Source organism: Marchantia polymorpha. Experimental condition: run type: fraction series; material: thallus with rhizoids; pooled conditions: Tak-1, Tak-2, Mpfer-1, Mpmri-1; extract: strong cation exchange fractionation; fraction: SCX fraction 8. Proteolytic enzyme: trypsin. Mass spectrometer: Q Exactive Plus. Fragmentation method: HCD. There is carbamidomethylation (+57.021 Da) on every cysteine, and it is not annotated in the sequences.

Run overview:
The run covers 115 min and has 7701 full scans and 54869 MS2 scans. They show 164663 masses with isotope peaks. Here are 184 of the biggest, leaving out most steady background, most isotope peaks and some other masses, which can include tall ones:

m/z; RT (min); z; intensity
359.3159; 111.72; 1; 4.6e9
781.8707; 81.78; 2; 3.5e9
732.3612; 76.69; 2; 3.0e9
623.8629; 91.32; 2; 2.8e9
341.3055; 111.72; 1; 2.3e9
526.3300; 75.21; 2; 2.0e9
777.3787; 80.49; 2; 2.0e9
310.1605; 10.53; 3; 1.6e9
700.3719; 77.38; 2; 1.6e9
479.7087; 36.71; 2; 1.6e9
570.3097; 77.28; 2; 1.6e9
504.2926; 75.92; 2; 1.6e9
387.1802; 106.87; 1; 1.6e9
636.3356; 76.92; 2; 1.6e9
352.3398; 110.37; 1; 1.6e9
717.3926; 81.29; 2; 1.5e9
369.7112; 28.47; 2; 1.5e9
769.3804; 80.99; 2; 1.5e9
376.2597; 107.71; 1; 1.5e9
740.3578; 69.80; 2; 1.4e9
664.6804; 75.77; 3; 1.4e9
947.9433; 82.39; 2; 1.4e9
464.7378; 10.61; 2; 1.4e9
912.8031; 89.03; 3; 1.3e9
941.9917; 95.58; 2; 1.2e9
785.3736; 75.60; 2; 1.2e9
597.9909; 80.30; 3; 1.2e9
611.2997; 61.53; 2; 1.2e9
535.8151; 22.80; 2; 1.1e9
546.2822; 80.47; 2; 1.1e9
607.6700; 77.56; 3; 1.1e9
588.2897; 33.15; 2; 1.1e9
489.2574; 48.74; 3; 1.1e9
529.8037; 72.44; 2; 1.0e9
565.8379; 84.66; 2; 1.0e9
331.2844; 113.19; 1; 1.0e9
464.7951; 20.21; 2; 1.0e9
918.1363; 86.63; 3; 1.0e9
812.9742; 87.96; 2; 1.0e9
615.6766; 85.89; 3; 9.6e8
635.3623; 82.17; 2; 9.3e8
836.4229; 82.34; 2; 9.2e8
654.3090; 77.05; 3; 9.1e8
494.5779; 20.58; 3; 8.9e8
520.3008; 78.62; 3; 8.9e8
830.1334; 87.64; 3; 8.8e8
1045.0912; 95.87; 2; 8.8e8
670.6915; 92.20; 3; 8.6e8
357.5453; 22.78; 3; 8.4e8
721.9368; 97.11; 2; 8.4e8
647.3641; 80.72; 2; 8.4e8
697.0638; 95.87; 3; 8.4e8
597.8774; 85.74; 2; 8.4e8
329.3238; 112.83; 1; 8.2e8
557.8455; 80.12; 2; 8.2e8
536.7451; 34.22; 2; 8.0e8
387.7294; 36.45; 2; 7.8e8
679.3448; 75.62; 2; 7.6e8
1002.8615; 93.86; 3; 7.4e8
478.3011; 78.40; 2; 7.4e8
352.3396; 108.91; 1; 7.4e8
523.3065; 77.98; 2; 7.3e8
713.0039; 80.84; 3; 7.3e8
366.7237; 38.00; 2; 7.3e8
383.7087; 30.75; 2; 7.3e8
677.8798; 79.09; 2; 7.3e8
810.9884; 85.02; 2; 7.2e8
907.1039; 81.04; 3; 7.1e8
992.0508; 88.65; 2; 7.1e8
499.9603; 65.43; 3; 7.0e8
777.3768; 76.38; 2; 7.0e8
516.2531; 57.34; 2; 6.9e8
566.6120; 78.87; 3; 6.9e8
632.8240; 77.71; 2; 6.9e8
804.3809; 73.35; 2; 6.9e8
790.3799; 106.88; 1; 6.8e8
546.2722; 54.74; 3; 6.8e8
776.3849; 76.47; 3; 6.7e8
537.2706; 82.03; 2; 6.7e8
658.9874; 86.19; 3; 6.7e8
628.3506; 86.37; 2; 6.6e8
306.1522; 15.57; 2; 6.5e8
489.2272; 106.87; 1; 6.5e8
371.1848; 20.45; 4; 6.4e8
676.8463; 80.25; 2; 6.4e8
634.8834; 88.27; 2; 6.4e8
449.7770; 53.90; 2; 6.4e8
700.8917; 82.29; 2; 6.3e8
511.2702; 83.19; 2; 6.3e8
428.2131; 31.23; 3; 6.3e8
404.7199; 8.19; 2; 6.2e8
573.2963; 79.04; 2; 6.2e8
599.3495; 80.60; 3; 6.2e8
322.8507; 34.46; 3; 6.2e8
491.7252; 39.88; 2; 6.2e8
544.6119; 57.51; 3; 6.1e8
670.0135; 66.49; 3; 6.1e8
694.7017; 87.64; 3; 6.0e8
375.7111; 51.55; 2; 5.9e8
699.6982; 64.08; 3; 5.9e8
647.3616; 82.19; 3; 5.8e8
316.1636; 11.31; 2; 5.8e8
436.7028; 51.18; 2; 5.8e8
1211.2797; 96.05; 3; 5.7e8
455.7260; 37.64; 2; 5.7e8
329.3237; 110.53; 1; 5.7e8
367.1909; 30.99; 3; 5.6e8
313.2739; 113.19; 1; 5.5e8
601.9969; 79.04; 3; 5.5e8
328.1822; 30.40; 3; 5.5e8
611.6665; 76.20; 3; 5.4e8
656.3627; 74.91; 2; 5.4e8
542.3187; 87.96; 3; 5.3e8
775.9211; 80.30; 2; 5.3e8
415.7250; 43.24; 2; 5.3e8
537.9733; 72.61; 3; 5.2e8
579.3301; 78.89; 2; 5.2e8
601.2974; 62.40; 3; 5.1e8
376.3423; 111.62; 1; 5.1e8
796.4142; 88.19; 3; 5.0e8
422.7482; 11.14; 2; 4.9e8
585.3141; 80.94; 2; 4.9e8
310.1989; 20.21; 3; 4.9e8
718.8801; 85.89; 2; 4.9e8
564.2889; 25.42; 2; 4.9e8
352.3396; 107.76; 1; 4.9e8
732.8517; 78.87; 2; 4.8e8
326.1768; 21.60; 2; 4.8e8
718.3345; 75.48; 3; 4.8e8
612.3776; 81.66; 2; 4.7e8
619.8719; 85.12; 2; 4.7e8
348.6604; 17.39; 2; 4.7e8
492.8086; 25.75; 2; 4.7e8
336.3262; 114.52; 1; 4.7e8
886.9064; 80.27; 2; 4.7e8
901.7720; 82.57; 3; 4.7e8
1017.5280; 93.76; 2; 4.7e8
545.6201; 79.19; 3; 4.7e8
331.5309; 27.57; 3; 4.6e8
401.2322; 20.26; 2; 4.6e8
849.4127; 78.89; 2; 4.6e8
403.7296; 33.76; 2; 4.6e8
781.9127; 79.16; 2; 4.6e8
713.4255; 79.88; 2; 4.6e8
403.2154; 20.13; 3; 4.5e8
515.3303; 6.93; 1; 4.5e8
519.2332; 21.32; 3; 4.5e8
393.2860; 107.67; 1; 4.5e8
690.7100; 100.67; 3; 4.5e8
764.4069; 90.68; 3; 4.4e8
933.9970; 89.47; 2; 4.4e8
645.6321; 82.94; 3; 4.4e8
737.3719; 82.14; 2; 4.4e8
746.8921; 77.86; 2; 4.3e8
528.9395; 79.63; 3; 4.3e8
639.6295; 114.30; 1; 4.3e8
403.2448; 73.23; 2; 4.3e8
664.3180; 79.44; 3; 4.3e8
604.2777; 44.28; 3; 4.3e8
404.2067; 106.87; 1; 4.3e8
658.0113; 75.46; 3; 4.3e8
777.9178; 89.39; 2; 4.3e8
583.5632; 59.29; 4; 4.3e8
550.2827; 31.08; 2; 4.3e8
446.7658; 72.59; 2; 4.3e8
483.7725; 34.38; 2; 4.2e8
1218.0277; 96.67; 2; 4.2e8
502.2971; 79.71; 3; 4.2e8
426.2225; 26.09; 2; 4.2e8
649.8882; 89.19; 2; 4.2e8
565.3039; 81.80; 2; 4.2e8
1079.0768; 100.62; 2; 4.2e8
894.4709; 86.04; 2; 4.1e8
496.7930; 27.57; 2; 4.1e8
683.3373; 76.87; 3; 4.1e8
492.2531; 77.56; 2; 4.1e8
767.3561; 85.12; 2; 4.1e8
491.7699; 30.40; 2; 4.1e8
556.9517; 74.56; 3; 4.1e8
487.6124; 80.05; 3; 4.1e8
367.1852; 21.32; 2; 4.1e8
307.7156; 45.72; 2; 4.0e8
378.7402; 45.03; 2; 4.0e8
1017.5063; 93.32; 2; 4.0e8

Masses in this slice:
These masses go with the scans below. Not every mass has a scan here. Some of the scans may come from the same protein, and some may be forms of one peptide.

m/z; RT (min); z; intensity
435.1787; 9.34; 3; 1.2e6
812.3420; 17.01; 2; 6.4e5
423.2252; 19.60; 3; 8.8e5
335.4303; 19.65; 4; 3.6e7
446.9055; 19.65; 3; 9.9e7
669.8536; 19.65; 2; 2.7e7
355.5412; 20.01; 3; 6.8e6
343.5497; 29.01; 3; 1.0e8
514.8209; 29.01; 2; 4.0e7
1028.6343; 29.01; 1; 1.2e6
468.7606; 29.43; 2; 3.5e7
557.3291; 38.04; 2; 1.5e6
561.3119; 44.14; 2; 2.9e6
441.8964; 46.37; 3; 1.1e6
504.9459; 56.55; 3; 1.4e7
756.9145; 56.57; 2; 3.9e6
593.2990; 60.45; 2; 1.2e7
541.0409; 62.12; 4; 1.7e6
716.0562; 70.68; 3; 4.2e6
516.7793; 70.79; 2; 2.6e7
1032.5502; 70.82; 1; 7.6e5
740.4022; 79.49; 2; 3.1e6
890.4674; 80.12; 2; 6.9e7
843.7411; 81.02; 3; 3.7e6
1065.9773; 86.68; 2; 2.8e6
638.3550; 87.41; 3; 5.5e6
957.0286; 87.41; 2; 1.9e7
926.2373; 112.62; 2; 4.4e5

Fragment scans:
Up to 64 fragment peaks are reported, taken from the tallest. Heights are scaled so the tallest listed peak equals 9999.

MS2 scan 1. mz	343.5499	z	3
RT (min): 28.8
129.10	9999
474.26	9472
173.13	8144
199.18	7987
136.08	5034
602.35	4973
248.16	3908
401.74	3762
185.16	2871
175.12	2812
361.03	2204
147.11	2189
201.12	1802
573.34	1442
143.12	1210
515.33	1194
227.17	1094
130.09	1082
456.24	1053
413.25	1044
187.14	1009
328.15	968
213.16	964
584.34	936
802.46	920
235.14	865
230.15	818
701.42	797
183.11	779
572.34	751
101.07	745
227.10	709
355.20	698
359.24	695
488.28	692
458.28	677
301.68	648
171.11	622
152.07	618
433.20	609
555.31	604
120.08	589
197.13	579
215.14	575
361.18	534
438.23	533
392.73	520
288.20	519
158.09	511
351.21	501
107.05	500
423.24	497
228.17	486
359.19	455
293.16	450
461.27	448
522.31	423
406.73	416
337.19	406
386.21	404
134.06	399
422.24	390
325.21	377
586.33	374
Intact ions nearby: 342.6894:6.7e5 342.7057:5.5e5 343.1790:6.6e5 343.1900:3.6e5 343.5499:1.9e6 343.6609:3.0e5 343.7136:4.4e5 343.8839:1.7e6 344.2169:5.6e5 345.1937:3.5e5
Top hit: LITVKPETK (high)
From: CBS domain-containing protein (AXG93_4751s1240, A0A176VE52)
Matched peaks: y1 = 147.11, y2 = 248.16, y4 = 474.26, y5 = 602.35, y5^2 = 301.68, y6 = 701.42, y6^2 = 351.21, y7 = 802.46, y7^2 = 401.74, y8^2 = 458.28, b2 = 227.17, y1-18 = 129.10, y1-17 = 130.09, y2-18 = 230.15, y3-18 = 359.19, y4-18 = 456.24, y5-18 = 584.34, y5-17^2 = 293.16, y7-18^2 = 392.73, a2 = 199.18, internal TV-28 = 173.13, internal TV-18 = 183.11, internal IT-28 = 187.14, internal IT-18 = 197.13, internal TV = 201.12, internal IT = 215.14, internal PE = 227.10, internal VK = 228.17, internal PET = 328.15, internal KPE-18 = 337.19, internal KPE = 355.20

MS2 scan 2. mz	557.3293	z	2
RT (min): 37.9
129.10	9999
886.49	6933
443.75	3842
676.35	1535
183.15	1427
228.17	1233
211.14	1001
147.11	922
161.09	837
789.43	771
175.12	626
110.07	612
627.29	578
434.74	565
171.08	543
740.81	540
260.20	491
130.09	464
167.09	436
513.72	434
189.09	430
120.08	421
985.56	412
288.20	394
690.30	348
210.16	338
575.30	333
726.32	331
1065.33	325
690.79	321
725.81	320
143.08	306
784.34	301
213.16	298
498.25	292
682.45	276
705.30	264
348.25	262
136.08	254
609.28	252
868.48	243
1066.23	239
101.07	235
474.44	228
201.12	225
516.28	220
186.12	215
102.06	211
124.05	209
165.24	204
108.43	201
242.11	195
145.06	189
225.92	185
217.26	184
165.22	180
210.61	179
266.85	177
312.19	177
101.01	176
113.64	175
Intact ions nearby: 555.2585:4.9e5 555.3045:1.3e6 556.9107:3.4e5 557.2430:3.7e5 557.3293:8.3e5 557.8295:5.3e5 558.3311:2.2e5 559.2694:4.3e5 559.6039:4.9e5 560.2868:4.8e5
Top hit: KVPLTGEELK (high)
From: Cleavage and polyadenylation specificity factor subunit 2 (AXG93_4012s1460, A0A176VMN1)
Matched peaks: y1 = 147.11, y2 = 260.20, y5 = 575.30, y6 = 676.35, y7 = 789.43, y8 = 886.49, y8^2 = 443.75, y9 = 985.56, b2 = 228.17, y1-18 = 129.10, y1-17 = 130.09, y8-18^2 = 434.74, b2-18 = 210.16, b2-17 = 211.14, internal PLT = 312.19, internal PLTGEE = 627.29, immonium E = 102.06

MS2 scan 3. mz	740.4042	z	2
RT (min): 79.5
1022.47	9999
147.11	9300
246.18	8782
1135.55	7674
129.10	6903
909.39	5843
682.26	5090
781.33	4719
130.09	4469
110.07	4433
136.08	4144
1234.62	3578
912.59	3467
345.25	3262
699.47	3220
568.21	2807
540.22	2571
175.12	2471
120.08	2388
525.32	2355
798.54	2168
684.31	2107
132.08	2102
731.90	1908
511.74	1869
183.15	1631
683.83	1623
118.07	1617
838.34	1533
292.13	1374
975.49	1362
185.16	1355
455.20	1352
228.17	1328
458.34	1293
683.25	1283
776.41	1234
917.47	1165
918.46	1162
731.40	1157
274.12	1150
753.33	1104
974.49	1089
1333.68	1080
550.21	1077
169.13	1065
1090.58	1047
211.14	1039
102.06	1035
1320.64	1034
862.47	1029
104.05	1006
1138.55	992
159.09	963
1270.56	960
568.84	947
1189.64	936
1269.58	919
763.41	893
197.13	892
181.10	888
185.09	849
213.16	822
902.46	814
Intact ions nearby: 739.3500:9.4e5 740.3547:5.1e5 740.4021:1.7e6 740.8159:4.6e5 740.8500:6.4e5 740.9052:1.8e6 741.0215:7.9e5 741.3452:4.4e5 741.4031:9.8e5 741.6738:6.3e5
Top hit: [-17.0265]-QMTSHNVGALLVVK (high)
From: CBS domain-containing protein (AXG93_4751s1240, A0A176VE52)
Matched peaks: y1 = 147.11, y2 = 246.18, y3 = 345.25, y4 = 458.34, y7 = 699.47, y8 = 798.54, y9 = 912.59, y10^2 = 525.32, y11^2 = 568.84, b5 = 568.21, b6 = 682.26, b7 = 781.33, b8 = 838.34, b9 = 909.39, b9^2 = 455.20, b10 = 1022.47, b10^2 = 511.74, b11 = 1135.55, b12 = 1234.62, b13 = 1333.68, y1-18 = 129.10, y1-17 = 130.09, y2-18 = 228.17, b5-18 = 550.21, a5 = 540.22, a7 = 753.33, p-18^2 = 731.40, internal LV-28 = 185.16, internal LV = 213.16, immonium M = 104.05, immonium H = 110.07, p-18^2+i = 731.90

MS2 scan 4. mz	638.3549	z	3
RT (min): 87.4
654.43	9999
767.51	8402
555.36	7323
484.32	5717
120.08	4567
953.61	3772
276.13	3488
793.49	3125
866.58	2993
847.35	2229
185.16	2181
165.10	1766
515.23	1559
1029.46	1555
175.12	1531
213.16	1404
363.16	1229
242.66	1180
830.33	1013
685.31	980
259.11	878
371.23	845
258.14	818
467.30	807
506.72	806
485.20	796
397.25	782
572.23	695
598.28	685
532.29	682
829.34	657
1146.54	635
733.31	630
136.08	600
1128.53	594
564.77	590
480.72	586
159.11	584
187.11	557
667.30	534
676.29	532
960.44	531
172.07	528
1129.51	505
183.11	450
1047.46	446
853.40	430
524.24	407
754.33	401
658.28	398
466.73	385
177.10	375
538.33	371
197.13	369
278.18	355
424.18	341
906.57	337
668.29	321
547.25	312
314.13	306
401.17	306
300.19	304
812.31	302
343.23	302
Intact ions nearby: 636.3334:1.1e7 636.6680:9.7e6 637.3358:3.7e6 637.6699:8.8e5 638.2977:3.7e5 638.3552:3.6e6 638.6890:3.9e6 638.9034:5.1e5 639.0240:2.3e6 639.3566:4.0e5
Top hit: FQSPSEGNISVIVAPVLR (high)
From: PsbP C-terminal domain-containing protein (AXG93_4689s1060, A0A176WLW7)
Matched peaks: y1 = 175.12, y4 = 484.32, y4^2 = 242.66, y5 = 555.36, y5^2 = 278.18, y6 = 654.43, y7 = 767.51, y8 = 866.58, y9 = 953.61, b2 = 276.13, b3 = 363.16, b5 = 547.25, b6 = 676.29, b7 = 733.31, b8 = 847.35, b9 = 960.44, b10 = 1047.46, b11 = 1146.54, y4-17 = 467.30, y5-17 = 538.33, b2-17 = 259.11, b6-18 = 658.28, b8-18 = 829.34, b8-17 = 830.33, b10-18 = 1029.46, b11-18 = 1128.53, b11-17 = 1129.51, internal SV-28 = 159.11, internal GN = 172.07, internal VI-28 = 185.16, internal SV = 187.11, internal PV = 197.13, internal VI = 213.16, internal ISV = 300.19, internal PSE = 314.13, internal SPSE = 401.17, internal PSEGN = 485.20, internal PSEGNI = 598.28, immonium F = 120.08

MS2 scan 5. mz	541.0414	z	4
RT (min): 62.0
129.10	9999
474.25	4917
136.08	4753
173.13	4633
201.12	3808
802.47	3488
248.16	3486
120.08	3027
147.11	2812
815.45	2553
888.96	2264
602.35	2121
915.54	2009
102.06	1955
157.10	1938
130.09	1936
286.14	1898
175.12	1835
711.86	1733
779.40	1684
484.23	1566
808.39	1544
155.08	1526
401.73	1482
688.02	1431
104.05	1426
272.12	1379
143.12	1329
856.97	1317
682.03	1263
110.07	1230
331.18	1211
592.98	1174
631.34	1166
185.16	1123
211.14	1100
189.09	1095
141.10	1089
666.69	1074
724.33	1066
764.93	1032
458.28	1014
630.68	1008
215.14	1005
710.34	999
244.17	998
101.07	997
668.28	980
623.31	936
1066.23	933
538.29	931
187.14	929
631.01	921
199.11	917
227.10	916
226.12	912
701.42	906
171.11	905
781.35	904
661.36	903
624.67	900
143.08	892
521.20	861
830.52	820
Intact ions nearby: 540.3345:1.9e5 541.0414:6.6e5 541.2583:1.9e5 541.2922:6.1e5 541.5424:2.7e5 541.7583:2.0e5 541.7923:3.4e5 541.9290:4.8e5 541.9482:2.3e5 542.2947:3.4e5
Compared with scan 1, this peptide measures about 1132.51 Da heavier. The peaks in common include that scan's y1, y2, y4, y5, y6, y7, y7^2 and y8^2.
Top hit: VGDIM[+15.9949]TEENKLITVKPETK (high)
From: CBS domain-containing protein (AXG93_4751s1240, A0A176VE52)
Matched peaks: y1 = 147.11, y2 = 248.16, y4 = 474.25, y5 = 602.35, y6 = 701.42, y7 = 802.47, y7^2 = 401.73, y8 = 915.54, y8^2 = 458.28, y13^2 = 764.93, y14^2 = 815.45, y15^2 = 888.96, y15^3 = 592.98, y16^3 = 630.68, y18^3 = 688.02, b2 = 157.10, b3 = 272.12, y1-17 = 130.09, y15-64^2 = 856.97, a2 = 129.10, internal TV-28 = 173.13, internal IT-28 = 187.14, internal PE-28 = 199.11, internal TV = 201.12, internal IT = 215.14, internal PE = 227.10, internal GDI = 286.14, immonium E = 102.06, immonium M = 104.05

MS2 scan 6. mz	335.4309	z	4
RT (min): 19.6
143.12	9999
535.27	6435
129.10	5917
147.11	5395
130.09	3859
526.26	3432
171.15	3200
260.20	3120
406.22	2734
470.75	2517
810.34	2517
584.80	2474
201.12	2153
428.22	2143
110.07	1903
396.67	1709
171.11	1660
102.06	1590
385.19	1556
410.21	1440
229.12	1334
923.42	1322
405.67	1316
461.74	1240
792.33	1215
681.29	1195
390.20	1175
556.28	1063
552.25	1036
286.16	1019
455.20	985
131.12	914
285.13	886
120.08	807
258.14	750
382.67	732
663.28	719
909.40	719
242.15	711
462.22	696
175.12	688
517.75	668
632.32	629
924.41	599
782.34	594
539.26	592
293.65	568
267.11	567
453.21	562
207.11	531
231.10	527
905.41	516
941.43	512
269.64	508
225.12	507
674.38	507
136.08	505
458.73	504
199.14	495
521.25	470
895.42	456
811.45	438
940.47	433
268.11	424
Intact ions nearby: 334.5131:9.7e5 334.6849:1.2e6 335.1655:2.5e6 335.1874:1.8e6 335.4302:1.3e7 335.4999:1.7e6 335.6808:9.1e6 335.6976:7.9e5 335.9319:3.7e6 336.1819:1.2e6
Top hit: AVVEEHREELK (high)
From: CBS domain-containing protein (AXG93_4751s1240, A0A176VE52)
Matched peaks: y1 = 147.11, y2 = 260.20, y5 = 674.38, y6^2 = 406.22, y7^2 = 470.75, y8^2 = 535.27, y9^2 = 584.80, y9^3 = 390.20, b2 = 171.11, y1-18 = 129.10, y1-17 = 130.09, y7-18^2 = 461.74, y8-18^2 = 526.26, a2 = 143.12, internal VV-28 = 171.15, internal VV = 199.14, internal VE-28 = 201.12, internal VE = 229.12, internal EH = 267.11, internal EEHR = 552.25, immonium E = 102.06, immonium H = 110.07

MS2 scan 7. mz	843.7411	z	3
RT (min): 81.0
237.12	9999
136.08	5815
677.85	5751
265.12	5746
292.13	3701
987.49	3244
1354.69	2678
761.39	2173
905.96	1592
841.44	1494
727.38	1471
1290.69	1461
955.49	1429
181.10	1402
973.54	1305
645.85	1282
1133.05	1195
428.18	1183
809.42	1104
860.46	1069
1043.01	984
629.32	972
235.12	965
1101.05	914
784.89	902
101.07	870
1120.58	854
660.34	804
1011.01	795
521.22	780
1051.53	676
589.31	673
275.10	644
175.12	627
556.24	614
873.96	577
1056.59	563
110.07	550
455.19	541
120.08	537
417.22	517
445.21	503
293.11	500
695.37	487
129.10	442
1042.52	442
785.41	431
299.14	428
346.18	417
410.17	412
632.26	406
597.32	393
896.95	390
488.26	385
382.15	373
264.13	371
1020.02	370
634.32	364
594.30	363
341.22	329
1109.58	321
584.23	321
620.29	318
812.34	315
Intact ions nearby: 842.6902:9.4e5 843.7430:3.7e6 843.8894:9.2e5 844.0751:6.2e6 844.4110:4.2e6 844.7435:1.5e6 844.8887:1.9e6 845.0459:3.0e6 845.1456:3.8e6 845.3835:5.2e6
Top hit: TYYQYELDVPHM[+15.9949]LVTATAAGNR (high)
From: PsbP C-terminal domain-containing protein (AXG93_4689s1060, A0A176WLW7)
Matched peaks: y1 = 175.12, y3 = 346.18, y4 = 417.22, y5 = 488.26, y6 = 589.31, y7 = 660.34, y8 = 761.39, y9 = 860.46, y10 = 973.54, y11 = 1120.58, y12^2 = 629.32, y13 = 1354.69, y13^2 = 677.85, y14^2 = 727.38, y15^2 = 784.89, y16^2 = 841.44, y17^2 = 905.96, y18^2 = 987.49, y19^2 = 1051.53, y20^2 = 1133.05, b2 = 265.12, b3 = 428.18, b4 = 556.24, y12-64^2 = 597.32, y13-64 = 1290.69, y13-64^2 = 645.85, y17-64^2 = 873.96, y17-18^2 = 896.95, y18-64^2 = 955.49, y19-18^2 = 1042.52, y19-17^2 = 1043.01, y20-64^2 = 1101.05, b3-18 = 410.17, a2 = 237.12, internal PH = 235.12, internal YQ-28 = 264.13, internal YQ = 292.13, internal PHM[+15.9949] = 382.15, internal YYQ = 455.19, internal YELD = 521.22, internal YQYE = 584.23, internal PHM[+15.9949]LV = 594.30, immonium Q = 101.07, immonium H = 110.07, immonium Y = 136.08

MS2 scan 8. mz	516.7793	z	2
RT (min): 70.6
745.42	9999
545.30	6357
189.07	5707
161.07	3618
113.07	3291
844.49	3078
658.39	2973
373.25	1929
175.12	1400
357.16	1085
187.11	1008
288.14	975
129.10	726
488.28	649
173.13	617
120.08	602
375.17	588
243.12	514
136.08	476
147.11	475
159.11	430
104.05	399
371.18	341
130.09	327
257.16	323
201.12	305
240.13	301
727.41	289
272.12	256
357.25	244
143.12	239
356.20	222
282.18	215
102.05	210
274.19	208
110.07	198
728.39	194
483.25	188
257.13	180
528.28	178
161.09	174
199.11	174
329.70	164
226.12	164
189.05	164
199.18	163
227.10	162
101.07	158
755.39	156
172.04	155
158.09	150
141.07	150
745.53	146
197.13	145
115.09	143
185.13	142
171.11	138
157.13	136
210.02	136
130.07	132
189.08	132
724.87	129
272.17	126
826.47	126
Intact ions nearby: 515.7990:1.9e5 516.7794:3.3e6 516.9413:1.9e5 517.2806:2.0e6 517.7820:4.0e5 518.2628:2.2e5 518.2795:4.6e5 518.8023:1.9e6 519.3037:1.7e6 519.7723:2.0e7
Top hit: GMVSIGDVVR (high)
From: CBS domain-containing protein (AXG93_4751s1240, A0A176VE52)
Matched peaks: y1 = 175.12, y2 = 274.19, y3 = 373.25, y4 = 488.28, y5 = 545.30, y6 = 658.39, y6^2 = 329.70, y7 = 745.42, y8 = 844.49, b2 = 189.07, b3 = 288.14, b4 = 375.17, y1-17 = 158.09, y2-17 = 257.16, y5-17 = 528.28, y7-18 = 727.41, y7-17 = 728.39, y8-18 = 826.47, b4-18 = 357.16, a2 = 161.07, internal IG-28 = 143.12, internal VS-28 = 159.11, internal IG = 171.11, internal SI-28 = 173.13, internal VS = 187.11, internal SI = 201.12, internal GDV = 272.12, immonium M = 104.05

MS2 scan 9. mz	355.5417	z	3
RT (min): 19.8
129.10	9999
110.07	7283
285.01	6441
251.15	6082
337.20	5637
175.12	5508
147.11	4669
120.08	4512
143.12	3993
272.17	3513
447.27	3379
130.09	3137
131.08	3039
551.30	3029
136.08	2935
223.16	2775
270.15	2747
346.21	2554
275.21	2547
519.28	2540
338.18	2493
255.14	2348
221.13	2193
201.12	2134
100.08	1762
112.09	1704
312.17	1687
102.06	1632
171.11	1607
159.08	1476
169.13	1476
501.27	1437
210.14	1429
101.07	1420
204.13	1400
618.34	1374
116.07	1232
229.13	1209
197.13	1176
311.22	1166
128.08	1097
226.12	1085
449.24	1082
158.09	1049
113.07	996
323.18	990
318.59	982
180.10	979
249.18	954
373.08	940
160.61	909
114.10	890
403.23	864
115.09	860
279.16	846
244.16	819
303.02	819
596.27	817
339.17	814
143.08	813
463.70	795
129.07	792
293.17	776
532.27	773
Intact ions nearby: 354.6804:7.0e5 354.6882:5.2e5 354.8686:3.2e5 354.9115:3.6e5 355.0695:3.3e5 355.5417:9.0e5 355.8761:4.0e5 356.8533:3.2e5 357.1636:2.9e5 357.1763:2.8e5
Top hit: HIPVVEDKK (high)
From: CBS domain-containing protein (AXG93_4751s1240, A0A176VE52)
Matched peaks: y1 = 147.11, y2 = 275.21, y4 = 519.28, y5 = 618.34, b2 = 251.15, b4 = 447.27, y1-18 = 129.10, y1-17 = 130.09, y4-18 = 501.27, a2 = 223.16, immonium E = 102.06, immonium H = 110.07

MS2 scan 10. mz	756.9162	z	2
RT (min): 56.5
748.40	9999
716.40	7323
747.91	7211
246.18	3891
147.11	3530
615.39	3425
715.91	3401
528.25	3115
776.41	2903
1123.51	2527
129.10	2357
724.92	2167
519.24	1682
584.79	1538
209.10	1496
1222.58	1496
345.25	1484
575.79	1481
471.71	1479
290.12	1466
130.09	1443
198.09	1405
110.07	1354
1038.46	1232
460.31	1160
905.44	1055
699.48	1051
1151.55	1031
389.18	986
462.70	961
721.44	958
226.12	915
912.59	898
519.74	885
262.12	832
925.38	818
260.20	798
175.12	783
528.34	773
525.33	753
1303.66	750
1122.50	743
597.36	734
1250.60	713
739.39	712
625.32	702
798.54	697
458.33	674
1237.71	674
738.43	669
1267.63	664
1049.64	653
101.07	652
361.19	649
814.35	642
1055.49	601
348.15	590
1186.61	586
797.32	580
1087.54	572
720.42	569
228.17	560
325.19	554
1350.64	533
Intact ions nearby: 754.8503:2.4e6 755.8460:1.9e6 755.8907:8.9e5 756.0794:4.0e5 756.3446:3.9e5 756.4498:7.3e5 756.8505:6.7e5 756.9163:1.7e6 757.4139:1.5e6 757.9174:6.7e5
Against scan 3, the neutral mass is about 33.02 Da heavier. Recurring here: scan 3's y1, y2, y3, y4, y7, y8, y9 and y10^2. Moved by the same mass, divided by the ion's charge: scan 3's b7 to 814.35, b9^2 to 471.71, b10 to 1055.49, b10^2 to 528.25, b12 to 1267.63.
Top hit: QM[+15.9949]TSHNVGALLVVK (high)
From: CBS domain-containing protein (AXG93_4751s1240, A0A176VE52)
Matched peaks: y1 = 147.11, y2 = 246.18, y3 = 345.25, y4 = 458.33, y7 = 699.48, y8 = 798.54, y9 = 912.59, y10 = 1049.64, y10^2 = 525.33, y12 = 1237.71, b7 = 814.35, b9^2 = 471.71, b10 = 1055.49, b10^2 = 528.25, b11^2 = 584.79, b12 = 1267.63, y1-18 = 129.10, y1-17 = 130.09, y2-18 = 228.17, b7-17 = 797.32, b9-17 = 925.38, b9-18^2 = 462.70, b10-17 = 1038.46, b10-18^2 = 519.24, b10-17^2 = 519.74, b11-17 = 1151.55, b11-18^2 = 575.79, b12-17 = 1250.60, b12-18^2 = 625.32, a1 = 101.07, p-64^2 = 724.92, p-18^2 = 747.91, p-17^2 = 748.40, immonium H = 110.07

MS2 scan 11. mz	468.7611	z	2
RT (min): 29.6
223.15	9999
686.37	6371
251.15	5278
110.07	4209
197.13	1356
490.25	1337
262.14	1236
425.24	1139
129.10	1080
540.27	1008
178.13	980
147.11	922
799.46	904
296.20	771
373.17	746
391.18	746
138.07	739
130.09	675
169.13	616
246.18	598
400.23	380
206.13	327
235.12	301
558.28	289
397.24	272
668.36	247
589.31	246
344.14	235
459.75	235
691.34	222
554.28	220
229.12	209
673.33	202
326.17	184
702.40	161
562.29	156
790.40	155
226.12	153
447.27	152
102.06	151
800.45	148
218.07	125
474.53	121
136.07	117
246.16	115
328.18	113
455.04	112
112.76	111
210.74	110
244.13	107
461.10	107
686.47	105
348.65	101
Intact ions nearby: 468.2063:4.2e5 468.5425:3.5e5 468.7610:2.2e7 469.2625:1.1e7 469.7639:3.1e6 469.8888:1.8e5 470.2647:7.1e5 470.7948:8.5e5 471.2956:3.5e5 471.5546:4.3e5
Relative to scan 9, this peptide measures about 128.10 Da lighter. Recurring here: that scan's b2, b4 and y1. Moved by the same mass: scan 9's y4 to 391.18 (y3 here), y5 to 490.25 (y4 here).
Top hit: HIPVVEDK (high)
From: CBS domain-containing protein (AXG93_4751s1240, A0A176VE52)
Matched peaks: y1 = 147.11, y2 = 262.14, y3 = 391.18, y4 = 490.25, y5 = 589.31, y6 = 686.37, y7 = 799.46, y7^2 = 400.23, b2 = 251.15, b4 = 447.27, b7 = 790.40, y1-18 = 129.10, y1-17 = 130.09, y2-18 = 244.13, y3-18 = 373.17, y6-18 = 668.36, a2 = 223.15, p-18^2 = 459.75, internal PV-28 = 169.13, internal PV = 197.13, internal VE = 229.12, internal PVV = 296.20, internal VVE = 328.18, internal VED = 344.14, internal PVVE = 425.24, internal PVVED = 540.27, immonium E = 102.06, immonium H = 110.07

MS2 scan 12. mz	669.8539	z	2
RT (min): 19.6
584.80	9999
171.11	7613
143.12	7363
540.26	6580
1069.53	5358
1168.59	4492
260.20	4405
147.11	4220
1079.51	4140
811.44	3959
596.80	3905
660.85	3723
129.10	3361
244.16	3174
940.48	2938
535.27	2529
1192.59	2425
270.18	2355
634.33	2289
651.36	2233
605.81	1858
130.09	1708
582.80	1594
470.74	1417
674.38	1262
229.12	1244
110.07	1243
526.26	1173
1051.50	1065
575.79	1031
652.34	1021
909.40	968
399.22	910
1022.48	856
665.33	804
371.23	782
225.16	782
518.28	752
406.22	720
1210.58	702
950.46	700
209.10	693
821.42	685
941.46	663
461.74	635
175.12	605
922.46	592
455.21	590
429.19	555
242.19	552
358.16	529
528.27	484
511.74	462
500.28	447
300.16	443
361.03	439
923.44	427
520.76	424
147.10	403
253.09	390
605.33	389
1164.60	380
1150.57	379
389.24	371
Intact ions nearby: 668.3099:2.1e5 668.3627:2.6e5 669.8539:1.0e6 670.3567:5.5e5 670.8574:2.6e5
Same neutral mass as scan 6, in a different charge state and at about the same time. The peaks in common include that scan's b2, y1, y2, y5, y6^2, y7^2, y8^2 and y9^2.
Top hit: AVVEEHREELK (high)
From: CBS domain-containing protein (AXG93_4751s1240, A0A176VE52)
Matched peaks: y1 = 147.11, y2 = 260.20, y3 = 389.24, y4 = 518.28, y5 = 674.38, y6 = 811.44, y6^2 = 406.22, y7 = 940.48, y7^2 = 470.74, y8 = 1069.53, y8^2 = 535.27, y9 = 1168.59, y9^2 = 584.80, y10^2 = 634.33, b2 = 171.11, b3 = 270.18, b4 = 399.22, b5 = 528.27, b6 = 665.33, b7 = 821.42, b8 = 950.46, b9 = 1079.51, b9^2 = 540.26, b10 = 1192.59, b10^2 = 596.80, y1-18 = 129.10, y1-17 = 130.09, y3-18 = 371.23, y7-18 = 922.46, y7-18^2 = 461.74, y8-18^2 = 526.26, y9-18 = 1150.57, y9-18^2 = 575.79, a2 = 143.12, a3 = 242.19, a10 = 1164.60, p-18^2 = 660.85, internal VE = 229.12, internal VEE = 358.16, immonium H = 110.07

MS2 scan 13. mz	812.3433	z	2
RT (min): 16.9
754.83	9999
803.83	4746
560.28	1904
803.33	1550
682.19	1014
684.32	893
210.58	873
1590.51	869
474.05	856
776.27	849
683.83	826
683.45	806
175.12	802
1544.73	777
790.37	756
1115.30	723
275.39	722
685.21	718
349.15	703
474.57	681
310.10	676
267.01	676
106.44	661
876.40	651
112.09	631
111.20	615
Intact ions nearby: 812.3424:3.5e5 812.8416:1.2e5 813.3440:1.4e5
Top hit: unassigned

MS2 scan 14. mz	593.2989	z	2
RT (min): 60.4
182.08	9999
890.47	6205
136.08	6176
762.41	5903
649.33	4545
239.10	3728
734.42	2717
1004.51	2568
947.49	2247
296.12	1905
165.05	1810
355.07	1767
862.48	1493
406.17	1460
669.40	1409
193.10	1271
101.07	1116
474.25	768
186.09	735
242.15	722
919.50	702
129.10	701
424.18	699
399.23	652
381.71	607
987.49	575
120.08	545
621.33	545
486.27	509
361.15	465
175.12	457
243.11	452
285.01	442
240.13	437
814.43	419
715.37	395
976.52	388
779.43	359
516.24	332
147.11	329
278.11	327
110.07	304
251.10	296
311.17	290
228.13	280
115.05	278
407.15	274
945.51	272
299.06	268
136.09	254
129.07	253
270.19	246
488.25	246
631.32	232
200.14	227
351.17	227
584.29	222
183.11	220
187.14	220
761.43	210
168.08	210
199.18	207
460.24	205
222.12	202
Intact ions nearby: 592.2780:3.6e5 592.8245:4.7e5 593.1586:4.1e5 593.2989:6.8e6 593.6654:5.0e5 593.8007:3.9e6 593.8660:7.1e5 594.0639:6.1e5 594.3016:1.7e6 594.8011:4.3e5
Top hit: RLESYIQGGY (high)
From: CBS domain-containing protein (AXG93_4751s1240, A0A176VE52)
Matched peaks: y1 = 182.08, y2 = 239.10, y3 = 296.12, y4 = 424.18, b2 = 270.19, b3 = 399.23, b4 = 486.27, b5 = 649.33, b6 = 762.41, b6^2 = 381.71, b7 = 890.47, b8 = 947.49, b8^2 = 474.25, b9 = 1004.51, y3-18 = 278.11, y4-18 = 406.17, y4-17 = 407.15, b5-18 = 631.32, b9-17 = 987.49, a5 = 621.33, a6 = 734.42, a7 = 862.48, a8 = 919.50, a9 = 976.52, p-18^2 = 584.29, internal GG = 115.05, internal QG = 186.09, internal IQ = 242.15, internal QGG = 243.11, internal SY = 251.10, immonium Q = 101.07, immonium Y = 136.08

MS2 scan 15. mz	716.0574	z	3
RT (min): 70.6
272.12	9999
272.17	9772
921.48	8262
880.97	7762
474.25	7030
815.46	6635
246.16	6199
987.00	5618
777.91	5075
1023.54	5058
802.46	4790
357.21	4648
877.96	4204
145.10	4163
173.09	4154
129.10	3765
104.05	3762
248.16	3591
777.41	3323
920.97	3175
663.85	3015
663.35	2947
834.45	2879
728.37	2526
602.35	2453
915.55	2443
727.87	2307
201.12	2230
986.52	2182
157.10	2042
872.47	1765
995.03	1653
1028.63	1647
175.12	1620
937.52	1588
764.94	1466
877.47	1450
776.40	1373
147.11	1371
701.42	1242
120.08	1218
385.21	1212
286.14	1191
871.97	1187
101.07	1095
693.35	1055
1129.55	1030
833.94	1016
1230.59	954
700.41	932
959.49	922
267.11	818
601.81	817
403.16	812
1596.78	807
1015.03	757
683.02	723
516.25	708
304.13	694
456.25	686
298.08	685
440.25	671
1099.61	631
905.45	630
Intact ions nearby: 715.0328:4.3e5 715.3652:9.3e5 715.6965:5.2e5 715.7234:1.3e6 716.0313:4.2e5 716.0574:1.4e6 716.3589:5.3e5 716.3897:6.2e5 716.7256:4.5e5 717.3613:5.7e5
Top hit: VGDIMTEENKLITVKPETK picked at isotope +1 (high)
From: CBS domain-containing protein (AXG93_4751s1240, A0A176VE52)
Matched peaks: y1 = 147.11, y2 = 248.16, y4 = 474.25, y5 = 602.35, y6 = 701.42, y7 = 802.46, y8 = 915.55, y9 = 1028.63, y12^2 = 700.41, y13^2 = 764.94, y14^2 = 815.46, y15^2 = 880.97, y16^2 = 937.52, y17^2 = 995.03, y18^2 = 1023.54, b2 = 157.10, b3 = 272.12, b4 = 385.21, b5 = 516.25, b11 = 1230.59, y4-18 = 456.25, y15-18^2 = 871.97, y15-17^2 = 872.47, y17-17^2 = 986.52, y18-17^2 = 1015.03, a2 = 129.10, a4 = 357.21, internal TV = 201.12, internal GDI = 286.14, immonium M = 104.05

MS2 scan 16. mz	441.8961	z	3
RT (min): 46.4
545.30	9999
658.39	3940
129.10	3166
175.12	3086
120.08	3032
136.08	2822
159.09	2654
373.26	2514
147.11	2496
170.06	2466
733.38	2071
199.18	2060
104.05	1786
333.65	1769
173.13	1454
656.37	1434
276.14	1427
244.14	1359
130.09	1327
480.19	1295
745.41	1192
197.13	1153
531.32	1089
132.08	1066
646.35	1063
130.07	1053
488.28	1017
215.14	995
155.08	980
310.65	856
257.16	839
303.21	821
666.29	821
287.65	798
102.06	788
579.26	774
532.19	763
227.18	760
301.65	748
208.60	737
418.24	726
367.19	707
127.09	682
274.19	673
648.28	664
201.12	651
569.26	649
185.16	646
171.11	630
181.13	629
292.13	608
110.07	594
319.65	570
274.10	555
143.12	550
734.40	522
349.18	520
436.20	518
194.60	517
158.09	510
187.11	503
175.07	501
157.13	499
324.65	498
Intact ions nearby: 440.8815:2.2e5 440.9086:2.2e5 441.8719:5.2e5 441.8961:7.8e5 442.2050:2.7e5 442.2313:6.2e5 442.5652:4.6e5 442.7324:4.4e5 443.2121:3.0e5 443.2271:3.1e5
Relative to scan 8, the neutral mass is about 291.12 Da heavier. The peaks in common include that scan's y1, y2, y3, y4, y5, y6 and y7. Moved by the same mass: scan 8's b2 to 480.19 (b4 here), b3 to 579.26 (b5 here), b4 to 666.29 (b6 here).
Top hit: M[+15.9949]KGM[+15.9949]VSIGDVVR (high)
From: CBS domain-containing protein (AXG93_4751s1240, A0A176VE52)
Matched peaks: y1 = 175.12, y2 = 274.19, y3 = 373.26, y4 = 488.28, y5 = 545.30, y6 = 658.39, y7 = 745.41, b2 = 276.14, b4 = 480.19, b5 = 579.26, b6 = 666.29, b6^2 = 333.65, y1-17 = 158.09, y2-17 = 257.16, b6-18 = 648.28, b6-18^2 = 324.65, immonium M = 104.05

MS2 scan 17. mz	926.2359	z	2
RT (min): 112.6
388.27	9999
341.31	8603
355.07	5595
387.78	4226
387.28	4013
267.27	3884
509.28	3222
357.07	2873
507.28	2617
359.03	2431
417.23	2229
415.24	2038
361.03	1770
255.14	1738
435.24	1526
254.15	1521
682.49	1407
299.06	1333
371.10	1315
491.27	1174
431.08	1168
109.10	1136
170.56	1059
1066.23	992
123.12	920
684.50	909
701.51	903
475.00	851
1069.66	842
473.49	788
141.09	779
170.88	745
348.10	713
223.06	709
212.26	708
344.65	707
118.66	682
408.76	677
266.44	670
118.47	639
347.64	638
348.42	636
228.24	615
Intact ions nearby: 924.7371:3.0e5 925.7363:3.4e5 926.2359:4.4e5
Top hit: no confident match

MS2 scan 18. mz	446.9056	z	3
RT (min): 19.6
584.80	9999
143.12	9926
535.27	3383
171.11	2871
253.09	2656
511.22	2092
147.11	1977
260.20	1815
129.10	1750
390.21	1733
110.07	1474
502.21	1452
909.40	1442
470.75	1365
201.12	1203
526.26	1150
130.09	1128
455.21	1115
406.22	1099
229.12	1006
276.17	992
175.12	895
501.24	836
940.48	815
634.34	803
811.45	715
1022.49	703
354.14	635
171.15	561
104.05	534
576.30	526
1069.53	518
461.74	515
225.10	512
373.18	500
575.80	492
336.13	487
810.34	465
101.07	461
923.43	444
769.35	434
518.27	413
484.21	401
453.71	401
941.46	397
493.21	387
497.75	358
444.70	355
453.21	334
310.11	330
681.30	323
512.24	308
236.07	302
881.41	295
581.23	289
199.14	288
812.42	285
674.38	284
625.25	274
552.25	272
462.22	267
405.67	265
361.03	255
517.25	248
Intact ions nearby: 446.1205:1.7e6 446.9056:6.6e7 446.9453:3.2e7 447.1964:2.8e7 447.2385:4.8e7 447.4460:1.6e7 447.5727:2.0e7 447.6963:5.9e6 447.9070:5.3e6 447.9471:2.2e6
Same neutral mass as scan 6, at another charge and at about the same time. Recurring here: scan 6's b2, y1, y2, y5, y6^2, y7^2, y8^2 and y9^2.
Top hit: AVVEEHREELK (high)
From: CBS domain-containing protein (AXG93_4751s1240, A0A176VE52)
Matched peaks: y1 = 147.11, y2 = 260.20, y5 = 674.38, y6 = 811.45, y6^2 = 406.22, y7 = 940.48, y7^2 = 470.75, y8 = 1069.53, y8^2 = 535.27, y9^2 = 584.80, y10^2 = 634.34, b2 = 171.11, y1-18 = 129.10, y1-17 = 130.09, y7-18^2 = 461.74, y8-18^2 = 526.26, y9-18^2 = 575.80, a2 = 143.12, internal VV-28 = 171.15, internal VV = 199.14, internal VE-28 = 201.12, internal VE = 229.12, internal EEHR = 552.25, immonium H = 110.07, y9-18^2+i = 576.30
Likely also present: DHTVSATHGDMDQNTR/4 at m/z 446.95, with y1 = 175.12, b2 = 253.09, y2 = 276.17, b3 = 354.14, y3 = 390.21, b4 = 453.21, y4 = 518.27

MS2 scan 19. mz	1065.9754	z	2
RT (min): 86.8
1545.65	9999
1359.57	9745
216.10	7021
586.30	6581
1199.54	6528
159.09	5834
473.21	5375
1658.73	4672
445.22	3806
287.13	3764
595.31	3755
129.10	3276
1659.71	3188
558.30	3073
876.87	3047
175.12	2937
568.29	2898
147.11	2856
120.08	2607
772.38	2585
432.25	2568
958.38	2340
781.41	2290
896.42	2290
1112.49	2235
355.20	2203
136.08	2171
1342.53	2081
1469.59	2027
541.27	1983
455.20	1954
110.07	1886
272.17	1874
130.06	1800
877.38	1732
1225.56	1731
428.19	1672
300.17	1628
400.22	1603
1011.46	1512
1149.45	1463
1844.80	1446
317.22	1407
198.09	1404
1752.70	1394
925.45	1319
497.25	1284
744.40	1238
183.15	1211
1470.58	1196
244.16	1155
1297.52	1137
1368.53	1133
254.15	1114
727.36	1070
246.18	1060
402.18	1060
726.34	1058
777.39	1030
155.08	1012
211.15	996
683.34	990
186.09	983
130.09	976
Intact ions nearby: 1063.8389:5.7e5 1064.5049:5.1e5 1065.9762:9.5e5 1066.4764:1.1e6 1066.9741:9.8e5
Top hit: ASGAWLWCSTDDSVYDAVK (high)
From: CBS domain-containing protein (AXG93_4751s1240, A0A176VE52)
Matched peaks: y1 = 147.11, y2 = 246.18, y3 = 317.22, y4 = 432.25, y5 = 595.31, y7 = 781.41, y8 = 896.42, y9 = 1011.46, y10 = 1112.49, y11 = 1199.54, y12 = 1359.57, y13 = 1545.65, y14 = 1658.73, y15 = 1844.80, b3 = 216.10, b4 = 287.13, b5 = 473.21, b6 = 586.30, b7 = 772.38, y1-18 = 129.10, y1-17 = 130.09, y12-17 = 1342.53, b3-18 = 198.09, b5-18 = 455.20, b6-18 = 568.29, a5 = 445.22, a6 = 558.30, internal WL-28 = 272.17, internal WL = 300.17, internal SGAW = 402.18, immonium Y = 136.08, immonium W = 159.09

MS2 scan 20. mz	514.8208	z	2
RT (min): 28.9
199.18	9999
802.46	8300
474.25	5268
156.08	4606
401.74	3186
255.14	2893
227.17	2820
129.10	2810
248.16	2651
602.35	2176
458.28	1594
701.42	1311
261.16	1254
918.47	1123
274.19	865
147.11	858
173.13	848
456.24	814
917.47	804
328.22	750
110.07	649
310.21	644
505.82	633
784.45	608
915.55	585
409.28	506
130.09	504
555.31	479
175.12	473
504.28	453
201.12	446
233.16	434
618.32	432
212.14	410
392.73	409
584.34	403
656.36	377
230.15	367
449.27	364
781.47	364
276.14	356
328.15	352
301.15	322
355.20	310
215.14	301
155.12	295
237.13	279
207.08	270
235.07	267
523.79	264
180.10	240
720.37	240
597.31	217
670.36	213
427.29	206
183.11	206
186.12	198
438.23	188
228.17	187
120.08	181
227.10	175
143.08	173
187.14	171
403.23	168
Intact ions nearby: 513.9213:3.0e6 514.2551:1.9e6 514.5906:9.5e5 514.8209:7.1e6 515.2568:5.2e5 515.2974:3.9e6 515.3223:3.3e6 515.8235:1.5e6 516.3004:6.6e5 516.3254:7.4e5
The same neutral mass as scan 1, at another charge and at about the same time. The peaks in common include scan 1's y1, y2, y4, y5, y6, y7, y7^2 and y8^2.
Top hit: LITVKPETK (high)
From: CBS domain-containing protein (AXG93_4751s1240, A0A176VE52)
Matched peaks: y1 = 147.11, y2 = 248.16, y4 = 474.25, y5 = 602.35, y6 = 701.42, y7 = 802.46, y7^2 = 401.74, y8 = 915.55, y8^2 = 458.28, b2 = 227.17, b3 = 328.22, b4 = 427.29, b7 = 781.47, y1-18 = 129.10, y1-17 = 130.09, y2-18 = 230.15, y4-18 = 456.24, y5-18 = 584.34, y7-18 = 784.45, y7-18^2 = 392.73, y8-18^2 = 449.27, b3-18 = 310.21, b4-18 = 409.28, a2 = 199.18, p-18^2 = 505.82, internal TV-28 = 173.13, internal TV-18 = 183.11, internal IT-28 = 187.14, internal TV = 201.12, internal IT = 215.14, internal PE = 227.10, internal VK = 228.17, internal PET = 328.15, internal KPE = 355.20
Likely also present: M[+15.9949]SLM[+15.9949]KPTTNTEVR/3 at m/z 513.92, with y1 = 175.12, b2 = 235.07, y2 = 274.19, y3 = 403.23, y4 = 504.28, y5 = 618.32, y8 = 917.47

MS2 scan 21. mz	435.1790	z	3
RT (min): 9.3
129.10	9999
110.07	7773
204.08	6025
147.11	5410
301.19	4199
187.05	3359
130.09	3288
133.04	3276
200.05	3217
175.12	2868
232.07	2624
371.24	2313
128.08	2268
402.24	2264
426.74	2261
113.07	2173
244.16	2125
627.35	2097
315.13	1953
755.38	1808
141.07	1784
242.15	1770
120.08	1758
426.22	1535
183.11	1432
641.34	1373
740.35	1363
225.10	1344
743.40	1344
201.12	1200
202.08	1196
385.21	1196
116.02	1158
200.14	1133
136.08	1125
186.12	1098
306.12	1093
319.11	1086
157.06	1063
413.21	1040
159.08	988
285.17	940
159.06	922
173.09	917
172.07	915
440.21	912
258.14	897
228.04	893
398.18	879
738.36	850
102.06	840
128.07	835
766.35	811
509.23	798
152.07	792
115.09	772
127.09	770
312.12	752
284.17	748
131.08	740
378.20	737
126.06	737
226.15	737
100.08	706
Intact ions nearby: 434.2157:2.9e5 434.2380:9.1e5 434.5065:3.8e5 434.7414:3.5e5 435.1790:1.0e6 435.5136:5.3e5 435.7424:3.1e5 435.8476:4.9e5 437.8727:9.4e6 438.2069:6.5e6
Top hit: no confident match

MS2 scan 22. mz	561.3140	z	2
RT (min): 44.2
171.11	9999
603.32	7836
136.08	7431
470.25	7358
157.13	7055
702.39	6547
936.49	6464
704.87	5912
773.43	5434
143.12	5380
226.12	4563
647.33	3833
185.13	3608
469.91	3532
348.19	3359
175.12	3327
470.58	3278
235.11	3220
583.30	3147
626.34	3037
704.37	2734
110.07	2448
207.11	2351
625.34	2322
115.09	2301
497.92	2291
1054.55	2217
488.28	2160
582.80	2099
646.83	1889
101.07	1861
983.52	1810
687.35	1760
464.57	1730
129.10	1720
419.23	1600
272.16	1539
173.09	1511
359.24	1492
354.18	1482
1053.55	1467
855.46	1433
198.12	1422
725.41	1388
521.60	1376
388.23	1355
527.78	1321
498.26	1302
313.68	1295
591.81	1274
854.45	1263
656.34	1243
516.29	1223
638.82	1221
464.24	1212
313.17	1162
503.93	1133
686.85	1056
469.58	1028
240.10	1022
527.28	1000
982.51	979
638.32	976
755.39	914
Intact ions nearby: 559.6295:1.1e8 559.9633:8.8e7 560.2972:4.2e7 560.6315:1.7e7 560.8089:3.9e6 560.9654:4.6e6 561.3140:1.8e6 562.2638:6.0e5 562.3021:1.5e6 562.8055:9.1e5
Top hit: none found

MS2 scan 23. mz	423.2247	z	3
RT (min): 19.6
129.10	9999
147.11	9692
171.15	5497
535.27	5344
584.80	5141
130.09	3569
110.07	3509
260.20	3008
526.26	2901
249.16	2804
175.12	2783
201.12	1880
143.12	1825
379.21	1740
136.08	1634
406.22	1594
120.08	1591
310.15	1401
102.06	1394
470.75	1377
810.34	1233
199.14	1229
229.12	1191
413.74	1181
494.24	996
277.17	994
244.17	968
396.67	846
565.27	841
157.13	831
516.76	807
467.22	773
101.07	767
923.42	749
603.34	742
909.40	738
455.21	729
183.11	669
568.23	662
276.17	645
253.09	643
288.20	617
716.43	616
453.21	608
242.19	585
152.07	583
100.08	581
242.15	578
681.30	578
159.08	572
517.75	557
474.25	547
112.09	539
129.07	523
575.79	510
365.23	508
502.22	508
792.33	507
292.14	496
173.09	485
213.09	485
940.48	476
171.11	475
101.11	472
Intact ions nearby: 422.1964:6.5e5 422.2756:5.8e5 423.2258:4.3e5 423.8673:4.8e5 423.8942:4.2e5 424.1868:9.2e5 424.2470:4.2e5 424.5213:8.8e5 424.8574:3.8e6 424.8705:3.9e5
Against scan 12, this peptide measures about 71.04 Da lighter. Recurring here: that scan's y1, y2, y6^2, y7, y7^2, y8^2 and y9^2. Moved by the same mass: scan 12's b3 to 199.14 (b2 here).
Top hit: VVEEHREELK (high)
From: CBS domain-containing protein (AXG93_4751s1240, A0A176VE52)
Matched peaks: y1 = 147.11, y2 = 260.20, y6^2 = 406.22, y7 = 940.48, y7^2 = 470.75, y8^2 = 535.27, y9^2 = 584.80, b2 = 199.14, y1-18 = 129.10, y1-17 = 130.09, y2-18 = 242.19, y8-18^2 = 526.26, y9-18^2 = 575.79, a2 = 171.15, internal VE-28 = 201.12, internal VE = 229.12, immonium K = 101.11, immonium E = 102.06, immonium H = 110.07, immonium R-17 = 112.09

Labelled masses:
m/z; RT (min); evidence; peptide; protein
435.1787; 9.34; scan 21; unassigned; -
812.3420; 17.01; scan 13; unassigned; -
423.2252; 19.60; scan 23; VVEEHREELK; CBS domain-containing protein (A0A176VE52)
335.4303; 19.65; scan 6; AVVEEHREELK; CBS domain-containing protein (A0A176VE52)
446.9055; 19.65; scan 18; AVVEEHREELK; CBS domain-containing protein (A0A176VE52)
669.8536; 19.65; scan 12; AVVEEHREELK; CBS domain-containing protein (A0A176VE52)
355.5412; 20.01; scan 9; HIPVVEDKK; CBS domain-containing protein (A0A176VE52)
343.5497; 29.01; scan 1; LITVKPETK; CBS domain-containing protein (A0A176VE52)
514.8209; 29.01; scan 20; LITVKPETK; CBS domain-containing protein (A0A176VE52)
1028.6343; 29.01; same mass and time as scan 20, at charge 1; LITVKPETK; CBS domain-containing protein (A0A176VE52)
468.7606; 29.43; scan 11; HIPVVEDK; CBS domain-containing protein (A0A176VE52)
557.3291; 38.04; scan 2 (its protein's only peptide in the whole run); KVPLTGEELK; Cleavage and polyadenylation specificity factor subunit 2 (A0A176VMN1) (rests on one peptide)
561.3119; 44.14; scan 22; unassigned; -
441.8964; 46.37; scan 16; M[+15.9949]KGM[+15.9949]VSIGDVVR; CBS domain-containing protein (A0A176VE52)
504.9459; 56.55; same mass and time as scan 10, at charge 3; QM[+15.9949]TSHNVGALLVVK; CBS domain-containing protein (A0A176VE52)
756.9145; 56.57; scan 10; QM[+15.9949]TSHNVGALLVVK; CBS domain-containing protein (A0A176VE52)
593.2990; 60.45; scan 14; RLESYIQGGY; CBS domain-containing protein (A0A176VE52)
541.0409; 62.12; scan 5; VGDIM[+15.9949]TEENKLITVKPETK; CBS domain-containing protein (A0A176VE52)
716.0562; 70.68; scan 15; VGDIMTEENKLITVKPETK picked at isotope +1; CBS domain-containing protein (A0A176VE52)
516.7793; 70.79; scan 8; GMVSIGDVVR; CBS domain-containing protein (A0A176VE52)
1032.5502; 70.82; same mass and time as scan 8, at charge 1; GMVSIGDVVR; CBS domain-containing protein (A0A176VE52)
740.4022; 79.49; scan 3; [-17.0265]-QMTSHNVGALLVVK; CBS domain-containing protein (A0A176VE52)
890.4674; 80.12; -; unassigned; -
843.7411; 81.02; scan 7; TYYQYELDVPHM[+15.9949]LVTATAAGNR; PsbP C-terminal domain-containing protein (A0A176WLW7)
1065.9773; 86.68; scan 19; ASGAWLWCSTDDSVYDAVK; CBS domain-containing protein (A0A176VE52)
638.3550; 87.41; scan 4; FQSPSEGNISVIVAPVLR; PsbP C-terminal domain-containing protein (A0A176WLW7)
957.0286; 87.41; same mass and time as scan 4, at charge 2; FQSPSEGNISVIVAPVLR; PsbP C-terminal domain-containing protein (A0A176WLW7)
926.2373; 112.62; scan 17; unassigned; -

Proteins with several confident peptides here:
- Scans 1, 3, 5, 6, 8, 9, 10, 11, 12, 14, 15, 16, 18, 19, 20 and 23: 11 peptides of CBS domain-containing protein (AXG93_4751s1240, A0A176VE52). These scans cover residues 60-92, 124-142 and 157-198 of its 198 residues.
- Scans 4 and 7: 2 peptides of PsbP C-terminal domain-containing protein (AXG93_4689s1060, A0A176WLW7). These scans cover residues 157-174 and 223-244 of its 275 residues.